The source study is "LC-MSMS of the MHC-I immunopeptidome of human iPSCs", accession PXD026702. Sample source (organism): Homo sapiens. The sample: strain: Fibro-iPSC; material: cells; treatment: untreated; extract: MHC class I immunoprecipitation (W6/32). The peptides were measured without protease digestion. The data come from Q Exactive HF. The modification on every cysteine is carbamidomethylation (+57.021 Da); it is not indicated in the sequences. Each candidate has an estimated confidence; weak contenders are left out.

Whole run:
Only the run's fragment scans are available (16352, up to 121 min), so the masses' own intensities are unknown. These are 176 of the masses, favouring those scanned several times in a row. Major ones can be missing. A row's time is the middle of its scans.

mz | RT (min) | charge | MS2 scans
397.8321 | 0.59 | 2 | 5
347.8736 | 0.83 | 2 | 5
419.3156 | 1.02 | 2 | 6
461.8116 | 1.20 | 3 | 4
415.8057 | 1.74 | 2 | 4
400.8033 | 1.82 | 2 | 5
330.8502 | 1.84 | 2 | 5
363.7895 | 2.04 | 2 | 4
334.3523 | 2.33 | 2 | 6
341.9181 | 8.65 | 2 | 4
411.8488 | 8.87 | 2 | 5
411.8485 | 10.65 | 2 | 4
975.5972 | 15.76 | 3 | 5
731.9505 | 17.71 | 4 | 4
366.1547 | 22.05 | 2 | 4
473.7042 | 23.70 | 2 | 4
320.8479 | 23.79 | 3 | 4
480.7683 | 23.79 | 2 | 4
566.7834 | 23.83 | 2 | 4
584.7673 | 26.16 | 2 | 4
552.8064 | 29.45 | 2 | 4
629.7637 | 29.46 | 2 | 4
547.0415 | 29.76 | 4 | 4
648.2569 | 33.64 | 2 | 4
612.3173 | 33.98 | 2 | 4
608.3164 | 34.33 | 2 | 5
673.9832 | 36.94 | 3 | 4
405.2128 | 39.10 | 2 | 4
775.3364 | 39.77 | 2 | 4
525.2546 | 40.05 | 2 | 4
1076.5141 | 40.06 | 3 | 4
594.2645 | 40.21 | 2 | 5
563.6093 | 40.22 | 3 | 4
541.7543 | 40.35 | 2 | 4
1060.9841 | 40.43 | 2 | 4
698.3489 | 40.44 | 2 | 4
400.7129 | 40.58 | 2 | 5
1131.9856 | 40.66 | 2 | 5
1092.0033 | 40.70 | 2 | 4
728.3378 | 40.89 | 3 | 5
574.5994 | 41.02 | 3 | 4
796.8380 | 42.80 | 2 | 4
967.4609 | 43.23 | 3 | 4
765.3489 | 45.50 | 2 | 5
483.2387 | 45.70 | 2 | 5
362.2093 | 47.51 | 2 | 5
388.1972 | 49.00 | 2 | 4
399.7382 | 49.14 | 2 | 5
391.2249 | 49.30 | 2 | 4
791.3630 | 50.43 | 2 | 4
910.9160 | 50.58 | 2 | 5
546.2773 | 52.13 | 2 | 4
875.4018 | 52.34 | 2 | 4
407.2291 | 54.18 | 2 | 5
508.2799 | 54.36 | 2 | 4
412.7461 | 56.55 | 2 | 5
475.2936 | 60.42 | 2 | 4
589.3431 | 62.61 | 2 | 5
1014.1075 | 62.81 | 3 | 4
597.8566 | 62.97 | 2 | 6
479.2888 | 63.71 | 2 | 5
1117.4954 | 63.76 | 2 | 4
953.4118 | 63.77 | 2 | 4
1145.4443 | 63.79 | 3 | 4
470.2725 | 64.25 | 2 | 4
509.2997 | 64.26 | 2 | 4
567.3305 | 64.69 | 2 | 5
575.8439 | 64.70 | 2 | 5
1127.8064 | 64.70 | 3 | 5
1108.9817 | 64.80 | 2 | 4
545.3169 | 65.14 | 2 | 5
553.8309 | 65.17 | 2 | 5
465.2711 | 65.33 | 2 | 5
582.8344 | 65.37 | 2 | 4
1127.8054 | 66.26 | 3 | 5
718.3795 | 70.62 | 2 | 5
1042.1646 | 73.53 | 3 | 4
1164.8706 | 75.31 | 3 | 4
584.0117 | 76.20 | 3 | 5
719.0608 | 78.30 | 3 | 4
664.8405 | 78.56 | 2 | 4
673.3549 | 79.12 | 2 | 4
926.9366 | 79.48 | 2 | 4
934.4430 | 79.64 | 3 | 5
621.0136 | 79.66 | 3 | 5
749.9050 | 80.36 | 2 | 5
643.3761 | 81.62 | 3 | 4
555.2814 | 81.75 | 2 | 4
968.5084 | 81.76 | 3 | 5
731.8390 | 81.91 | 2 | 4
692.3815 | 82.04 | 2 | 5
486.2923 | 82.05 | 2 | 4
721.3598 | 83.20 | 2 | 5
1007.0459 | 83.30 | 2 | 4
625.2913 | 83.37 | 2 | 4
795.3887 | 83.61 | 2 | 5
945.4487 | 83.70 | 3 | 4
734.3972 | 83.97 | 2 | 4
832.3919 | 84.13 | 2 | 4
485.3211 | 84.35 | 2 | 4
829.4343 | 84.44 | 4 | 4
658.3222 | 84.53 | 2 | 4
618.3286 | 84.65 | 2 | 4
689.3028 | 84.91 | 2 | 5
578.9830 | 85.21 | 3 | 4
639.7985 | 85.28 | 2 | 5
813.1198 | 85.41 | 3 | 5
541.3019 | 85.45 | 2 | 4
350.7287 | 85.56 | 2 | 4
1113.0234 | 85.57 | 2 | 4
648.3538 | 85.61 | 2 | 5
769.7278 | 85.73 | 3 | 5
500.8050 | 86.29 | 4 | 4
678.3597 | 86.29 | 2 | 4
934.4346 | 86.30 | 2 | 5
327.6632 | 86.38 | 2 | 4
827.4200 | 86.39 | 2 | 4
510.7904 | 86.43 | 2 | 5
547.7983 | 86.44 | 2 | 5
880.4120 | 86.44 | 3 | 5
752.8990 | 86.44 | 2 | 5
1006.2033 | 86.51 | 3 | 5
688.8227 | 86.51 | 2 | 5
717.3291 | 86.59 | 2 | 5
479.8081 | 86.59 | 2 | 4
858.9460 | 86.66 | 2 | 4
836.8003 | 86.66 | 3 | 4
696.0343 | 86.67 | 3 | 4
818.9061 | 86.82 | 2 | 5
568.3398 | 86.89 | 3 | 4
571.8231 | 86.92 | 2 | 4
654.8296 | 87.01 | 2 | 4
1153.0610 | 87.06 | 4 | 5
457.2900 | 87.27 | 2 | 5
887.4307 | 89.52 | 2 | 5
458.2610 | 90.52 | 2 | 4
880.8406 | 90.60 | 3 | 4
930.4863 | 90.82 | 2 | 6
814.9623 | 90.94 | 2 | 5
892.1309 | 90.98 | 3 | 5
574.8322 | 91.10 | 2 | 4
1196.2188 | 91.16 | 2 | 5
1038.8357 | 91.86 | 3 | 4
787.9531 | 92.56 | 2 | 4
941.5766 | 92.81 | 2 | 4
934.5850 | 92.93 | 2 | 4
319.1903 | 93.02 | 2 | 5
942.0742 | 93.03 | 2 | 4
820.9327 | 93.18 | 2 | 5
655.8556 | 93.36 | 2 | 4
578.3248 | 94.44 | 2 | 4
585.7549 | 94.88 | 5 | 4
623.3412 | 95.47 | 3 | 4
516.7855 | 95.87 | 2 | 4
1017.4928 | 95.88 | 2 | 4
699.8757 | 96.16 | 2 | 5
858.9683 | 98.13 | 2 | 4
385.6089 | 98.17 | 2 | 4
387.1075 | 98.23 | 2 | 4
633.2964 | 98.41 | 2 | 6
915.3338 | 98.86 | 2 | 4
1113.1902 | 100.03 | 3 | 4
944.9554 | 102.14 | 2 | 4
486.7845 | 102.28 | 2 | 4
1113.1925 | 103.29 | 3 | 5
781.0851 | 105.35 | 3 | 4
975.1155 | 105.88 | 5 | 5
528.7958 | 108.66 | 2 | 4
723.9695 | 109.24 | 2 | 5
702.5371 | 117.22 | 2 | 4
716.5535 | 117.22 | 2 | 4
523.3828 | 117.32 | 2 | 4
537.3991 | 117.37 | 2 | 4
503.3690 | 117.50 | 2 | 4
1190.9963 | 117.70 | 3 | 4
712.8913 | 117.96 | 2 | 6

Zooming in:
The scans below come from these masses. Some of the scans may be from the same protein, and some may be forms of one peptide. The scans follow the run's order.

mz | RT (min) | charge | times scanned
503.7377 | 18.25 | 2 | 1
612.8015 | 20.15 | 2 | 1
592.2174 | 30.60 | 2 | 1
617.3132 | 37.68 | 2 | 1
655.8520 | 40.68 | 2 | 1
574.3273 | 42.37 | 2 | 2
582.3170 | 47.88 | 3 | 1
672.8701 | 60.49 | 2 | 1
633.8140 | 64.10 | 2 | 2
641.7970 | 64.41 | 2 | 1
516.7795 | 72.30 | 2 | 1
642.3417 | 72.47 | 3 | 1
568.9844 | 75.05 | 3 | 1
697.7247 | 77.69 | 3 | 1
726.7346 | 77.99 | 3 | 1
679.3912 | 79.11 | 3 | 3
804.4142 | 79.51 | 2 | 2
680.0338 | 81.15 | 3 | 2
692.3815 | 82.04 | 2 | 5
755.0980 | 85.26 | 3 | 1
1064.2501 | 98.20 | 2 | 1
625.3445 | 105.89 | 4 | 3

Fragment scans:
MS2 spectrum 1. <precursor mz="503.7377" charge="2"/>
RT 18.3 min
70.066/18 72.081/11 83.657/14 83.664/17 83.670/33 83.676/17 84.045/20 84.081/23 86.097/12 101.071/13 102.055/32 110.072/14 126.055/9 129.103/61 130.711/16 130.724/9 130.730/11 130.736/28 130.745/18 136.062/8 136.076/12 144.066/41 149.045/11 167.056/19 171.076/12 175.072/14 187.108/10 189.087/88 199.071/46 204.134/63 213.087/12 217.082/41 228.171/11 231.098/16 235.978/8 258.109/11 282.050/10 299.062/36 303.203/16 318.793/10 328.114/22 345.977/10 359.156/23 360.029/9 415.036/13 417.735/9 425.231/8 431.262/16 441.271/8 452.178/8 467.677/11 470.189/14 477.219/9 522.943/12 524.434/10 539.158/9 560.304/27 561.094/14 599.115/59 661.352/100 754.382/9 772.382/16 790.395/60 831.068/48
Top hit: DTETEQVKG, almost certain
From: Monofunctional C1-tetrahydrofolate synthase, mitochondrial (MTHFD1L, Q6UB35)
Peak annotations: 72.08 is immonium V, 84.05 is immonium E-18, 84.08 is immonium K-17, 101.07 is immonium Q, 102.06 is immonium E, 187.11 is y2-17, 189.09 is a2, 199.07 is b2-18, 204.13 is y2, 217.08 is b2, 303.20 is y3, 328.11 is b3-18, 359.16 is internal TEQ, 431.26 is y4, 560.30 is y5, 661.35 is y6, 772.38 is y7-18, 790.40 is y7

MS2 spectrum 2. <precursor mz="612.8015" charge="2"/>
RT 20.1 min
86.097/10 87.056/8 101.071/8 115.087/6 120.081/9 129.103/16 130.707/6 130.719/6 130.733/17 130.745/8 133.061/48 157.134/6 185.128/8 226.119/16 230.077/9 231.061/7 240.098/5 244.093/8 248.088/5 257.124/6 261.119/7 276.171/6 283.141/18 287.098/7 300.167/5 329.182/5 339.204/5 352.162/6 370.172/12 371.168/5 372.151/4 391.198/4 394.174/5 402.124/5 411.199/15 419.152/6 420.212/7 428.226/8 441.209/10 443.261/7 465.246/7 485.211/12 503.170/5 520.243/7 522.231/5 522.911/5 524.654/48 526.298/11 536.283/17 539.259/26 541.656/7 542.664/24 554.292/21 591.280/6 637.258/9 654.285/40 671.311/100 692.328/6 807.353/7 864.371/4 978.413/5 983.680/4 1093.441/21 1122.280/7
Top hit: IASGPQPGQQQN, highly likely
From: Mothers against decapentaplegic homolog 4 (SMAD4, Q13485)
Peak annotations: 86.10 is immonium L/I, 87.06 is immonium N, 101.07 is immonium Q, 133.06 is y1, 157.13 is a2, 185.13 is b2, 244.09 is y2-17, 261.12 is y2, 283.14 is internal GPQ, 329.18 is b4, 370.17 is internal SGPQ, 371.17 is y3-18, 372.15 is y3-17, 411.20 is internal QPGQ, 526.30 is a6, 536.28 is b6-18, 539.26 is internal PGQQQ, 554.29 is b6, 654.29 is y6-17, 671.31 is y6

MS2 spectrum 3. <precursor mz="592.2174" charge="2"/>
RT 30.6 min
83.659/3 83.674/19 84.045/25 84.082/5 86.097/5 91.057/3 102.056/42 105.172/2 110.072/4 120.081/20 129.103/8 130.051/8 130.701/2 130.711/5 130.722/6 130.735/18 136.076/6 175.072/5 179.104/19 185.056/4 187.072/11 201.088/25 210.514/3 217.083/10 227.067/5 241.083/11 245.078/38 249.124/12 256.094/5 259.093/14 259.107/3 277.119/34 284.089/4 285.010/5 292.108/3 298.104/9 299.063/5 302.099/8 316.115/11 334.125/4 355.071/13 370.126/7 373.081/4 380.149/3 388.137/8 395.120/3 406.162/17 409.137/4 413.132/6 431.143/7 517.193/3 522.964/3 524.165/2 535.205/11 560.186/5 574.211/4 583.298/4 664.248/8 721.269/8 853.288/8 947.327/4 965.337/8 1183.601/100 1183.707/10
Top hit: FEEEEGEDEA, almost certain
From: Tubulin beta-2A chain (TUBB2A, Q13885) (or a close relative)
Peak annotations: 84.05 is immonium E-18, 102.06 is immonium E, 120.08 is immonium F, 201.09 is y2-18, 249.12 is a2, 259.11 is b2-18, 277.12 is b2, 284.09 is internal GED-18, 302.10 is internal GED, 316.12 is y3-18, 334.13 is y3, 370.13 is internal EEE-18, 388.14 is internal EEE, 406.16 is b3, 431.14 is internal EGED, 517.19 is b4-18, 535.21 is b4, 664.25 is b5, 721.27 is b6, 947.33 is b8-18, 965.34 is b8

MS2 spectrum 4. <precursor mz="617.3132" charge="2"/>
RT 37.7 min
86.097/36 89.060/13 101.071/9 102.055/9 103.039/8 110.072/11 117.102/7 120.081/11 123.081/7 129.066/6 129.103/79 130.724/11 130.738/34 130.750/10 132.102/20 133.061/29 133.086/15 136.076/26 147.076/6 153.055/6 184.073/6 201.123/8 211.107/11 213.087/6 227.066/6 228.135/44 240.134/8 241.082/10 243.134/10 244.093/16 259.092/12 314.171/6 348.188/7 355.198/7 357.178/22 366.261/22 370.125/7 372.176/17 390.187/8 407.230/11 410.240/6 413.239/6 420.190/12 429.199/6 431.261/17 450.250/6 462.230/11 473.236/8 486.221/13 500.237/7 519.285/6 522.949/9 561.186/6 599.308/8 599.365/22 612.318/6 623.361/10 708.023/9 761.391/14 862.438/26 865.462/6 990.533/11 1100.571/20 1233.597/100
Top hit: DQKTWLNSKN, almost certain
From: Protein CEBPZOS (CEBPZOS, A8MTT3)
Peak annotations: 86.10 is immonium L/I, 101.07 is immonium Q, 133.06 is y1, 227.07 is b2-17, 244.09 is b2, 348.19 is y3, 462.23 is y4, 473.24 is b4, 761.39 is y6, 862.44 is y7, 990.53 is y8, 1100.57 is y9-18

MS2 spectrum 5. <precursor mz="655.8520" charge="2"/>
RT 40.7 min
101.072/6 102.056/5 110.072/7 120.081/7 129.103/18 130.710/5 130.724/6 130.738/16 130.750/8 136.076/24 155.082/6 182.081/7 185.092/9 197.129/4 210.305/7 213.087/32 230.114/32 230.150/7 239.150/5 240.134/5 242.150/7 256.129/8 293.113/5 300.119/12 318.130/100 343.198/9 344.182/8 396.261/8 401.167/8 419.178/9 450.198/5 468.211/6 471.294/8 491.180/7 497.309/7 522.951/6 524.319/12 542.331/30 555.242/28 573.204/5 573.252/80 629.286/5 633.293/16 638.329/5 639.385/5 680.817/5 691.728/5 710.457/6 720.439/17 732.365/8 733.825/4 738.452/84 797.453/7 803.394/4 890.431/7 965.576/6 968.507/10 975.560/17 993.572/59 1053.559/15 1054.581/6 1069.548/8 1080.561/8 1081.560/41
Top hit: GALTKAPVPGTPDS, almost certain
From: Stomatin-like protein 2, mitochondrial (STOML2, Q9UJZ1)
Peak annotations: 101.07 is a2, 155.08 is internal PG, 185.09 is internal PD-28, 197.13 is internal PV, 213.09 is internal PD, 230.15 is internal TK, 242.15 is b3, 256.13 is internal PGT, 300.12 is y3-18, 318.13 is y3, 343.20 is b4, 396.26 is internal KAPV, 401.17 is y4-18, 419.18 is y4, 468.21 is internal PGTPD, 471.29 is b5, 524.32 is b6-18, 542.33 is b6, 555.24 is y6-18, 573.25 is y6, 639.39 is b7, 710.46 is a8, 720.44 is b8-18, 738.45 is b8, 965.58 is a11, 968.51 is y10, 975.56 is b11-18, 993.57 is b11, 1069.55 is y11

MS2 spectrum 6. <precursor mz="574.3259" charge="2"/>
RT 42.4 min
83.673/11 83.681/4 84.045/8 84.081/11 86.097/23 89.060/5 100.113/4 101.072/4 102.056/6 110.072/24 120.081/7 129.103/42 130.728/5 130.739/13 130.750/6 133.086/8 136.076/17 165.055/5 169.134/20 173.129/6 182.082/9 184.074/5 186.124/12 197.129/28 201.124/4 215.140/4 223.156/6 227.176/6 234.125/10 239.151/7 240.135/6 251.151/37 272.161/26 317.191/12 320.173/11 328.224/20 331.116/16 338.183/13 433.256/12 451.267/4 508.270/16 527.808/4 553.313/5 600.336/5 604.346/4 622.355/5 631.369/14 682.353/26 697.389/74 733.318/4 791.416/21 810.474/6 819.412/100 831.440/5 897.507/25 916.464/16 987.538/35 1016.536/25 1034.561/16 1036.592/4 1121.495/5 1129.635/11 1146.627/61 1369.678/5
Top hit: IHSLPPEGKLG, almost certain
From: Cytochrome c oxidase subunit 8A, mitochondrial (COX8A, P10176)
Peak annotations: 84.05 is immonium E-18, 84.08 is immonium K-17, 86.10 is immonium L/I, 102.06 is immonium E, 110.07 is immonium H, 223.16 is a2, 251.15 is b2, 320.17 is b3-18, 338.18 is b3, 433.26 is b4-18, 451.27 is b4, 527.81 is b10-18^2, 600.34 is y6, 622.36 is internal PPEGKL, 697.39 is y7, 810.47 is y8, 831.44 is b8, 897.51 is y9, 1034.56 is y10

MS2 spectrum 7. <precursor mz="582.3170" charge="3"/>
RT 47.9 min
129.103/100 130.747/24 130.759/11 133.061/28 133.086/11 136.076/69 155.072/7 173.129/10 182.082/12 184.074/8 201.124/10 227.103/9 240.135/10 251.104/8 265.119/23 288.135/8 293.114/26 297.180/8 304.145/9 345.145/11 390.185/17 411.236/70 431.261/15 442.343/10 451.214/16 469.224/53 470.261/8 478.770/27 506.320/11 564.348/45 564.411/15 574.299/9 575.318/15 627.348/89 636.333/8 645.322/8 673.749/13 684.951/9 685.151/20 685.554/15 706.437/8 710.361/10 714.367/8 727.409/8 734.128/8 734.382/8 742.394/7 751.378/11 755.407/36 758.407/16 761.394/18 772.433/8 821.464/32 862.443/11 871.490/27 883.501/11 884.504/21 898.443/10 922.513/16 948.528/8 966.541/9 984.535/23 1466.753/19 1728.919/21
Compared with scan 4, the neutral mass is about 511.32 Da heavier. Shared peaks include that scan's y1, y6 and y7. Moved by the same mass: scan 4's b2 to 755.41 (b6 here).
Top hit: IRELDQKTWLNSKN, highly likely
From: Protein CEBPZOS (CEBPZOS, A8MTT3)
Peak annotations: 133.06 is y1, 575.32 is y5, 627.35 is b5, 727.41 is a6, 734.38 is b12-17^2, 755.41 is b6, 761.39 is y6, 862.44 is y7, 883.50 is b7, 966.54 is b8-18

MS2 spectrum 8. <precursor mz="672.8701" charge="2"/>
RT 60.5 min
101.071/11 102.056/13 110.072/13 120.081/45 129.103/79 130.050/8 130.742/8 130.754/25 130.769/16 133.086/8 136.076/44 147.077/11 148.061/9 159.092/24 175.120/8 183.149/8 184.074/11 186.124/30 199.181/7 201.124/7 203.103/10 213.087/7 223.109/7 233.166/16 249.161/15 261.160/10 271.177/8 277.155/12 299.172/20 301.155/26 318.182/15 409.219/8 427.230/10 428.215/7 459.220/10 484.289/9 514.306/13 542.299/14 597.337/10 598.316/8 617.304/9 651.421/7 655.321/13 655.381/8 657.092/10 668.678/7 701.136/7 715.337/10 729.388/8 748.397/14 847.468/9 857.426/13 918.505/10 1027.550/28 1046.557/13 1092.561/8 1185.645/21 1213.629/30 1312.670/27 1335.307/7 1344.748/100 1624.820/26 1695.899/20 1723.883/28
Top hit: [+42.0106]-AGKQAVSASGKWL, almost certain
From: Cytochrome b-c1 complex subunit 7 (UQCRB, P14927)
Peak annotations: 101.07 is immonium Q, 159.09 is immonium W, 271.18 is a3, 299.17 is b3, 318.18 is y2, 409.22 is b4-18, 427.23 is b4, 597.34 is b6, 598.32 is b12-18^2, 748.40 is y7, 847.47 is y8, 918.51 is y9, 1027.55 is b11, 1046.56 is y10, 1185.65 is a12, 1213.63 is b12

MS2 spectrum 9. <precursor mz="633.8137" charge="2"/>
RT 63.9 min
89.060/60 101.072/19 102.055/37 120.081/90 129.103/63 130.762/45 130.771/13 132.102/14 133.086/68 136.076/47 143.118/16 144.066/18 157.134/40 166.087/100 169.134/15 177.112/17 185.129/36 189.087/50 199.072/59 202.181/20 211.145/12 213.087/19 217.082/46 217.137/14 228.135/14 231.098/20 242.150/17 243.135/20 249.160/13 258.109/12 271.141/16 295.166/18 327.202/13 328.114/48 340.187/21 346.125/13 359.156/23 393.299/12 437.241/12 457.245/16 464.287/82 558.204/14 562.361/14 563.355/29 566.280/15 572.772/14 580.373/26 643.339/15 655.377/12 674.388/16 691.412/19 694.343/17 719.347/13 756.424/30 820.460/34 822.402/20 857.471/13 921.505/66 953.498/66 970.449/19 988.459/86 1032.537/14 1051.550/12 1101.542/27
Compared with scan 1, this peptide measures about 260.15 Da heavier. Recurring here: scan 1's b2. Moved by the same mass: scan 1's y2 to 464.29 (y4 here), y3 to 563.36 (y5 here), y4 to 691.41 (y6 here), y5 to 820.46 (y7 here), y6 to 921.51 (y8 here).
Top hit: DTETEQVKGLF, almost certain
From: Monofunctional C1-tetrahydrofolate synthase, mitochondrial (MTHFD1L, Q6UB35)
Peak annotations: 101.07 is immonium Q, 102.06 is immonium E, 120.08 is immonium F, 166.09 is y1, 189.09 is a2, 199.07 is b2-18, 213.09 is internal TE-18, 217.08 is b2, 228.14 is internal QV, 231.10 is internal TE, 258.11 is internal EQ, 328.11 is b3-18, 346.13 is b3, 359.16 is internal TEQ, 464.29 is y4, 558.20 is b5-18, 563.36 is y5, 674.39 is y6-17, 691.41 is y6, 820.46 is y7, 921.51 is y8, 970.45 is b9-18, 988.46 is b9, 1032.54 is y9-18, 1101.54 is b10

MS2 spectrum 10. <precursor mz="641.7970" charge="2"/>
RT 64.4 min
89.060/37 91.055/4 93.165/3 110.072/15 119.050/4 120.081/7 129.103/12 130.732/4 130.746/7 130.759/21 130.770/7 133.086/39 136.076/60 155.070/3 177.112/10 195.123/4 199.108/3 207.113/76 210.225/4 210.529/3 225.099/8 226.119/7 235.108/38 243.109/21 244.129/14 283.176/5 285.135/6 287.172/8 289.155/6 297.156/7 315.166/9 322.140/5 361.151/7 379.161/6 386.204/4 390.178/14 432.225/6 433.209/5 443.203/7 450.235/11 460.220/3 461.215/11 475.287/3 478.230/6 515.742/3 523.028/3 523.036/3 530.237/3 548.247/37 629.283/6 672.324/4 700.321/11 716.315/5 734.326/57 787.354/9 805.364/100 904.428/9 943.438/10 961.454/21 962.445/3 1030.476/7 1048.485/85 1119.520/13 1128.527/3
Top hit: YASGVAWSAFHS, almost certain
From: Pleckstrin homology domain-containing family F member 1 (PLEKHF1, Q96S99)
Peak annotations: 110.07 is immonium H, 120.08 is immonium F, 136.08 is immonium Y, 207.11 is a2, 225.10 is y2-18, 226.12 is internal SGV-18, 235.11 is b2, 243.11 is y2, 244.13 is internal SGV, 285.14 is internal FH, 315.17 is internal ASGV, 322.14 is b3, 361.15 is b4-18, 379.16 is b4, 390.18 is y3, 443.20 is y4-18, 450.24 is a5, 460.22 is b5-18, 461.22 is y4, 478.23 is b5, 515.74 is y10-18^2, 530.24 is y5-18, 548.25 is y5, 716.32 is y6-18, 734.33 is y6, 787.35 is y7-18, 805.36 is y7, 904.43 is y8, 943.44 is y9-18, 961.45 is y9, 1030.48 is y10-18, 1048.49 is y10, 1119.52 is y11

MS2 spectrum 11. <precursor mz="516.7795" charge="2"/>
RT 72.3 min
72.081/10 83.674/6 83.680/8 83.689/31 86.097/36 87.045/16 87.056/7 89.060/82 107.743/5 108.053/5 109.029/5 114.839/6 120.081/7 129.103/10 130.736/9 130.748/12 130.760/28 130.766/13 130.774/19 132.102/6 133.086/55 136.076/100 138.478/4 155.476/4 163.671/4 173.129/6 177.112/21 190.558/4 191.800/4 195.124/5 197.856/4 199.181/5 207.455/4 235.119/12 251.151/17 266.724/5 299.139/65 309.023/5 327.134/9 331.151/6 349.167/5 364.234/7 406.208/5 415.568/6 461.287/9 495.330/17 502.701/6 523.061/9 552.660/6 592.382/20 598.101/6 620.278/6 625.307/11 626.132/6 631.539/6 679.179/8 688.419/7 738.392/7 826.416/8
Top hit: no confident match

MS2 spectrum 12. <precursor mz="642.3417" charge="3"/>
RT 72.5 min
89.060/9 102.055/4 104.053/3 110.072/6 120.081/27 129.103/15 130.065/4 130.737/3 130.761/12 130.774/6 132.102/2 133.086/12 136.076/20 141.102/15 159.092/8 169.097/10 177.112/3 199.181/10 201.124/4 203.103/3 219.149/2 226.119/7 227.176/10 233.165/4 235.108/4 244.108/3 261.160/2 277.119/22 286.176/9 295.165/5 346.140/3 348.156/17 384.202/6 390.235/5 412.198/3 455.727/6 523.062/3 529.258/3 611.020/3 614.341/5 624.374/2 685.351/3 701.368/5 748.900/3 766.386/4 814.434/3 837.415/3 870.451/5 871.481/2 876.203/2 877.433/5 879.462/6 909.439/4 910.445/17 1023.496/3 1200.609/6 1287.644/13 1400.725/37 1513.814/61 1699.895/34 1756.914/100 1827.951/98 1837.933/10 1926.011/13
Top hit: PAGWILSHLETYRRPE, highly likely
From: Cytochrome c oxidase subunit 8A, mitochondrial (COX8A, P10176)
Peak annotations: 102.06 is immonium E, 110.07 is immonium H, 136.08 is immonium Y, 141.10 is a2, 159.09 is immonium W, 169.10 is b2, 199.18 is internal IL-28, 201.12 is internal LS, 226.12 is b3, 227.18 is internal IL, 244.11 is internal GW, 384.20 is a4, 412.20 is b4, 748.90 is y12-17^2, 870.45 is y14-17^2, 1200.61 is y9, 1287.64 is y10, 1400.73 is y11, 1513.81 is y12, 1699.90 is y13, 1756.91 is y14, 1827.95 is y15

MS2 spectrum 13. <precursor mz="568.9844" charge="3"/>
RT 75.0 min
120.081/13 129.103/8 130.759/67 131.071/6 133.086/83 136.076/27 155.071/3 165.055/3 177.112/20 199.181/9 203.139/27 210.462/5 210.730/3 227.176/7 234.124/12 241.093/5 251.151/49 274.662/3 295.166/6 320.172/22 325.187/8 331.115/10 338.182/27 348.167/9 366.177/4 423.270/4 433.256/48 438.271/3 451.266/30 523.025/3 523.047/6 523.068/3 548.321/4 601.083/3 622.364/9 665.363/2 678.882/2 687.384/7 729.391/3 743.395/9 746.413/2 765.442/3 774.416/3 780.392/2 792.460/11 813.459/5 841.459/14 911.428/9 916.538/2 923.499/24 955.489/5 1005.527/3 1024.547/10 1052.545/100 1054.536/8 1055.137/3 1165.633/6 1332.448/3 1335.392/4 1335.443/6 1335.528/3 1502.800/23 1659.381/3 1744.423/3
Relative to scan 6, the neutral mass is about 557.29 Da heavier. Shared peaks include scan 6's b2, b3 and b4.
Top hit: IHSLPPEGKLGIMELA, almost certain
From: Cytochrome c oxidase subunit 8A, mitochondrial (COX8A, P10176)
Peak annotations: 203.14 is y2, 251.15 is b2, 274.66 is b5^2, 320.17 is b3-18, 338.18 is b3, 423.27 is a4, 433.26 is b4-18, 451.27 is b4, 548.32 is b5, 687.38 is b13^2, 743.40 is b14-17^2, 746.41 is y7, 774.42 is b7, 1502.80 is b14

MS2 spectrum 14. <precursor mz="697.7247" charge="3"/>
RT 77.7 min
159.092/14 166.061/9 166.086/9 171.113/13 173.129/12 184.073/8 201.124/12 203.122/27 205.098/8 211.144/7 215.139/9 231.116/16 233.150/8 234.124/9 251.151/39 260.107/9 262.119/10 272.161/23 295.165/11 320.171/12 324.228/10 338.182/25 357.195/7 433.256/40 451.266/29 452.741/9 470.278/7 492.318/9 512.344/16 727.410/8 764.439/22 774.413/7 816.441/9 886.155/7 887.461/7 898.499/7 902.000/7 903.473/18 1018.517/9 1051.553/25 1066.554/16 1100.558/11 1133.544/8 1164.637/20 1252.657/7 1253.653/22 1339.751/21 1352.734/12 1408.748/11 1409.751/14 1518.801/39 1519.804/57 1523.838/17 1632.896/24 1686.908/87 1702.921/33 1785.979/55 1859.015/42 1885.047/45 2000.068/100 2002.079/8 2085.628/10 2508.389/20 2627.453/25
Against scan 13, the neutral mass is about 386.22 Da heavier. Recurring here: scan 13's b2, b3, b4 and b7.
Top hit: IHSLPPEGKLGIM[+15.9949]ELAVGLT, highly likely
From: Cytochrome c oxidase subunit 8A, mitochondrial (COX8A, P10176)
Peak annotations: 215.14 is y2-18, 233.15 is y2, 251.15 is b2, 272.16 is y3-18, 320.17 is b3-18, 338.18 is b3, 433.26 is b4-18, 451.27 is b4, 774.41 is b7, 816.44 is b15^2, 1518.80 is b14, 1519.80 is b14+i, 1702.92 is b16, 1859.02 is b18

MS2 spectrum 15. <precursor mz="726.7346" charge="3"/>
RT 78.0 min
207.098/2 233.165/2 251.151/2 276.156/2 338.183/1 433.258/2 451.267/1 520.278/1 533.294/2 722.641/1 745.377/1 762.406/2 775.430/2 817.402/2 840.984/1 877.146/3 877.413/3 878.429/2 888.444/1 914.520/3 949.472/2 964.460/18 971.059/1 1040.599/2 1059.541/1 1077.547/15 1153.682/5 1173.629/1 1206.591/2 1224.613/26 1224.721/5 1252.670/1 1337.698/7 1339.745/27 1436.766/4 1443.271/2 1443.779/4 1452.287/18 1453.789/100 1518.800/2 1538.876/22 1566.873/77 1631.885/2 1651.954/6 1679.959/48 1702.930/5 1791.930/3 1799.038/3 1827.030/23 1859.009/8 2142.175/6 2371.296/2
Against scan 14, this peptide measures about 87.03 Da heavier. The peaks in common include that scan's b2, b3, b4, b14, b16 and b18.
Top hit: IHSLPPEGKLGIM[+15.9949]ELAVGLTS, highly likely
From: Cytochrome c oxidase subunit 8A, mitochondrial (COX8A, P10176)
Peak annotations: 207.10 is y2, 251.15 is b2, 338.18 is b3, 433.26 is b4-18, 451.27 is b4, 1224.72 is b12-18, 1518.80 is b14, 1566.87 is y16-64, 1631.89 is b15, 1702.93 is b16, 1859.01 is b18

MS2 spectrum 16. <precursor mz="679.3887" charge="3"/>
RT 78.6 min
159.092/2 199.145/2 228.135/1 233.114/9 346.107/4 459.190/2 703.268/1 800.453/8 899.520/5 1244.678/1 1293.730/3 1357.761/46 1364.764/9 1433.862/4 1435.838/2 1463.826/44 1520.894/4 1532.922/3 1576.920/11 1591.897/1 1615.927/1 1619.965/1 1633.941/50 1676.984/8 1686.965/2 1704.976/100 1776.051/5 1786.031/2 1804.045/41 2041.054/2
Top hit: SPSPKAGAATGRIVAVIGAVVD, highly likely
From: ATP synthase F(1) complex subunit beta, mitochondrial (ATP5F1B, P06576)
Peak annotations: 199.15 is internal VV, 228.14 is internal GAV, 233.11 is y2, 1293.73 is b14, 1364.76 is b15, 1435.84 is a16, 1463.83 is b16, 1576.92 is b17, 1615.93 is b18-18, 1633.94 is b18, 1676.98 is a19, 1686.97 is b19-18, 1704.98 is b19, 1776.05 is a20, 1786.03 is b20-18, 1804.05 is b20

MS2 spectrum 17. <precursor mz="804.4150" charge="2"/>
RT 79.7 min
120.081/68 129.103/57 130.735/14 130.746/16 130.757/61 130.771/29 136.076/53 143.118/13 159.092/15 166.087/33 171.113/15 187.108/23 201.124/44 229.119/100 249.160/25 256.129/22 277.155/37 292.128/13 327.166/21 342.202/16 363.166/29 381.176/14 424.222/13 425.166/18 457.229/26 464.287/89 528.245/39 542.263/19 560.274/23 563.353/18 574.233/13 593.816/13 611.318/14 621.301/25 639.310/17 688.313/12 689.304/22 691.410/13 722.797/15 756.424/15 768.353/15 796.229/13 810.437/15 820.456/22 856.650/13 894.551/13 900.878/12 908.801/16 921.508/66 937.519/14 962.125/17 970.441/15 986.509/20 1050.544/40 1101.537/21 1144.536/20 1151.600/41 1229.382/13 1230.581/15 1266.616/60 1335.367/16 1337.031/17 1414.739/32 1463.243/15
Relative to scan 9, this peptide measures about 341.20 Da heavier. Shared peaks include that scan's y1, y4, y5, y6, y7 and y8.
Top hit: IDLDTETEQVKGLF, almost certain
From: Monofunctional C1-tetrahydrofolate synthase, mitochondrial (MTHFD1L, Q6UB35)
Peak annotations: 120.08 is immonium F, 166.09 is y1, 201.12 is a2, 229.12 is b2, 342.20 is b3, 457.23 is b4, 464.29 is y4, 563.35 is y5, 691.41 is y6, 820.46 is y7, 921.51 is y8, 1050.54 is y9, 1144.54 is b10, 1151.60 is y10, 1266.62 is y11

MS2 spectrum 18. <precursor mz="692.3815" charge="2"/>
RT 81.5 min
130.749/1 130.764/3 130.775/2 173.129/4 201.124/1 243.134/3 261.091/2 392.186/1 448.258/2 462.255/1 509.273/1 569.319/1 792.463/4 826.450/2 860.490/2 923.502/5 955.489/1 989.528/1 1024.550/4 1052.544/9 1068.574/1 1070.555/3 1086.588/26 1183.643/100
Top hit: SLPPEGKLGIMEL, highly likely
From: Cytochrome c oxidase subunit 8A, mitochondrial (COX8A, P10176)
Peak annotations: 173.13 is a2, 201.12 is b2, 243.13 is y2-18, 261.09 is internal ME, 392.19 is y3, 509.27 is internal PPEGK, 860.49 is y8, 989.53 is y9, 1068.57 is y10-18, 1086.59 is y10, 1183.64 is y11

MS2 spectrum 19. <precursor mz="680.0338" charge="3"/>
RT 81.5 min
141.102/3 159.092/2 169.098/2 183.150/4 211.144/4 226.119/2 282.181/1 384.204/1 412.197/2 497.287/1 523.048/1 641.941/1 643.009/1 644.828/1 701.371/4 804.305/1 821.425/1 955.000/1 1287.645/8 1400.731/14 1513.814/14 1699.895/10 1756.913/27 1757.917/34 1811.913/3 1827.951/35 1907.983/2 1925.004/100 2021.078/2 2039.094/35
Compared with scan 12, the neutral mass is about 113.08 Da heavier. Shared peaks include scan 12's y10, y11, y12, y13, y14 and y15. Shifted by that mass: that scan's b2 to 282.18 (b3 here).
Top hit: LPAGWILSHLETYRRPE, almost certain
From: Cytochrome c oxidase subunit 8A, mitochondrial (COX8A, P10176)
Peak annotations: 141.10 is internal PA-28, 159.09 is immonium W, 169.10 is internal PA, 183.15 is a2, 211.14 is b2, 226.12 is internal PAG, 282.18 is b3, 412.20 is internal PAGW, 821.43 is y6, 1287.65 is y10, 1400.73 is y11, 1513.81 is y12, 1699.90 is y13, 1756.91 is y14, 1757.92 is y14+i, 1827.95 is y15, 1907.98 is y16-17, 1925.00 is y16

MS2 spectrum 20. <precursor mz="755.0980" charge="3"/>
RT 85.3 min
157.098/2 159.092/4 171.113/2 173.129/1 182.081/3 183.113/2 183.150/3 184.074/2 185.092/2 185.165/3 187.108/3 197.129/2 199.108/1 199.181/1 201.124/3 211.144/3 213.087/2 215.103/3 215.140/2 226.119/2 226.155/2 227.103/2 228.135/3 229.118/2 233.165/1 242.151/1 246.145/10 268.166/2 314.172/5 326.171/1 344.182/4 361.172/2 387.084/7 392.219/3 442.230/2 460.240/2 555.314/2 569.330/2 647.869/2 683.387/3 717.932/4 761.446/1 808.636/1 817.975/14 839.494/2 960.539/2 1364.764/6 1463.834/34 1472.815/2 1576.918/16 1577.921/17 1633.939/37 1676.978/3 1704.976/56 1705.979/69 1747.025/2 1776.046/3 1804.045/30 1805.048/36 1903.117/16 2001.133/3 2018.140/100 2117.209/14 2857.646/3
Relative to scan 16, the neutral mass is about 227.13 Da heavier. The peaks in common include scan 16's b15, b16, b17, b18, b19 and b20. Shifted by that mass: scan 16's y2 to 460.24 (y4 here).
Top hit: SPSPKAGAATGRIVAVIGAVVDVQ, highly likely
From: ATP synthase F(1) complex subunit beta, mitochondrial (ATP5F1B, P06576)
Peak annotations: 157.10 is a2, 171.11 is internal VA, 185.09 is b2, 187.11 is internal VD-28, 215.10 is internal VD, 226.16 is internal PK, 228.14 is y2-18, 229.12 is y2-17, 242.15 is internal IGA, 246.15 is y2, 314.17 is internal VVD, 361.17 is y3, 442.23 is y4-18, 460.24 is y4, 839.49 is y18-18^2, 1364.76 is b15, 1463.83 is b16, 1576.92 is b17, 1577.92 is b17+i, 1633.94 is b18, 1676.98 is a19, 1704.98 is b19, 1705.98 is b19+i, 1776.05 is a20, 1804.05 is b20, 1805.05 is b20+i, 1903.12 is b21, 2018.14 is b22, 2117.21 is b23

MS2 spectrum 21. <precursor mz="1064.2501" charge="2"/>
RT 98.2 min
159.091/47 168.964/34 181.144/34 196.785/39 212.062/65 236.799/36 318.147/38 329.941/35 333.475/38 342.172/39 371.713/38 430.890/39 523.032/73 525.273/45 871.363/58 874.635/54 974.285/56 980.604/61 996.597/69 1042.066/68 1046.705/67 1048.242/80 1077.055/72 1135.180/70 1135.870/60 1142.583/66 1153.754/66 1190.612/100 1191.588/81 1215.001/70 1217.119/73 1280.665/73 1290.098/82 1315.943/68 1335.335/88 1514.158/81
Top hit: no reliable match

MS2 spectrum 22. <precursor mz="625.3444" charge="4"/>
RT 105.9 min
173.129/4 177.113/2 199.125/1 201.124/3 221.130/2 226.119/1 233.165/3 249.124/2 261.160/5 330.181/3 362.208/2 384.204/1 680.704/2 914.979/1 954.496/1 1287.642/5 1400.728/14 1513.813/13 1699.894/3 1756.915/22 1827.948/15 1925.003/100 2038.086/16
Compared with scan 19, the neutral mass is about 460.27 Da heavier. The peaks in common include that scan's y10, y11, y12, y13, y14, y15 and y16.
Top hit: VTFLLPAGWILSHLETYRRPE, highly likely
From: Cytochrome c oxidase subunit 8A, mitochondrial (COX8A, P10176)
Peak annotations: 173.13 is a2, 201.12 is b2, 221.13 is internal TF-28, 226.12 is internal PAG, 233.17 is internal FL-28, 249.12 is internal TF, 261.16 is internal FL, 330.18 is b3-18, 362.21 is internal TFL, 954.50 is y16-17^2, 1287.64 is y10, 1400.73 is y11, 1513.81 is y12, 1699.89 is y13, 1756.92 is y14, 1827.95 is y15, 1925.00 is y16, 2038.09 is y17

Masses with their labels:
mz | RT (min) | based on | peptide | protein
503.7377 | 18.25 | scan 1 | DTETEQVKG | MTHFD1L
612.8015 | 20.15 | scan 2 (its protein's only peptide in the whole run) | IASGPQPGQQQN | SMAD4 (rests on one peptide)
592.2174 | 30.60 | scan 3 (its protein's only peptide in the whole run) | FEEEEGEDEA | TUBB2A (or a close relative) (rests on one peptide)
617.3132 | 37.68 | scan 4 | DQKTWLNSKN | CEBPZOS
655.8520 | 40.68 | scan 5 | GALTKAPVPGTPDS | STOML2
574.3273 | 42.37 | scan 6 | IHSLPPEGKLG | COX8A
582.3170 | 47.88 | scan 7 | IRELDQKTWLNSKN | CEBPZOS
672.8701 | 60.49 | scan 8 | [+42.0106]-AGKQAVSASGKWL | UQCRB
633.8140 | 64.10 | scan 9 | DTETEQVKGLF | MTHFD1L
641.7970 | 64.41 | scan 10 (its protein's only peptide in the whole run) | YASGVAWSAFHS | PLEKHF1 (rests on one peptide)
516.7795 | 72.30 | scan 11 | unknown | -
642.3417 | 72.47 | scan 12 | PAGWILSHLETYRRPE | COX8A
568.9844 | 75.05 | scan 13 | IHSLPPEGKLGIMELA | COX8A
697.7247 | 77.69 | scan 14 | IHSLPPEGKLGIM[+15.9949]ELAVGLT | COX8A
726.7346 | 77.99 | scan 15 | IHSLPPEGKLGIM[+15.9949]ELAVGLTS | COX8A
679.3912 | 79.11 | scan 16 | SPSPKAGAATGRIVAVIGAVVD | ATP5F1B
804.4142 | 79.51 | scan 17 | IDLDTETEQVKGLF | MTHFD1L
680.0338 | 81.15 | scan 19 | LPAGWILSHLETYRRPE | COX8A
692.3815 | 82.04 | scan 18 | SLPPEGKLGIMEL | COX8A
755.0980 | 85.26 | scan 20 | SPSPKAGAATGRIVAVIGAVVDVQ | ATP5F1B
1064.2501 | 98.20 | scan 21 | unknown | -
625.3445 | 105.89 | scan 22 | VTFLLPAGWILSHLETYRRPE | COX8A

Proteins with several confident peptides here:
- Scans 1, 9 and 17: 3 peptides of Monofunctional C1-tetrahydrofolate synthase, mitochondrial (MTHFD1L, Q6UB35). These scans cover residues 965-978 of its 978 residues.
- Scans 4 and 7: 2 peptides of Protein CEBPZOS (CEBPZOS, A8MTT3). These scans cover residues 67-80 of its 80 residues.
- Scans 6, 12, 13, 14, 15, 18, 19 and 22: 8 peptides of Cytochrome c oxidase subunit 8A, mitochondrial (COX8A, P10176). These scans cover residues 26-46 and 49-69 of its 69 residues.
- Scans 16 and 20: 2 peptides of ATP synthase F(1) complex subunit beta, mitochondrial (ATP5F1B, P06576). These scans cover residues 51-74 of its 529 residues.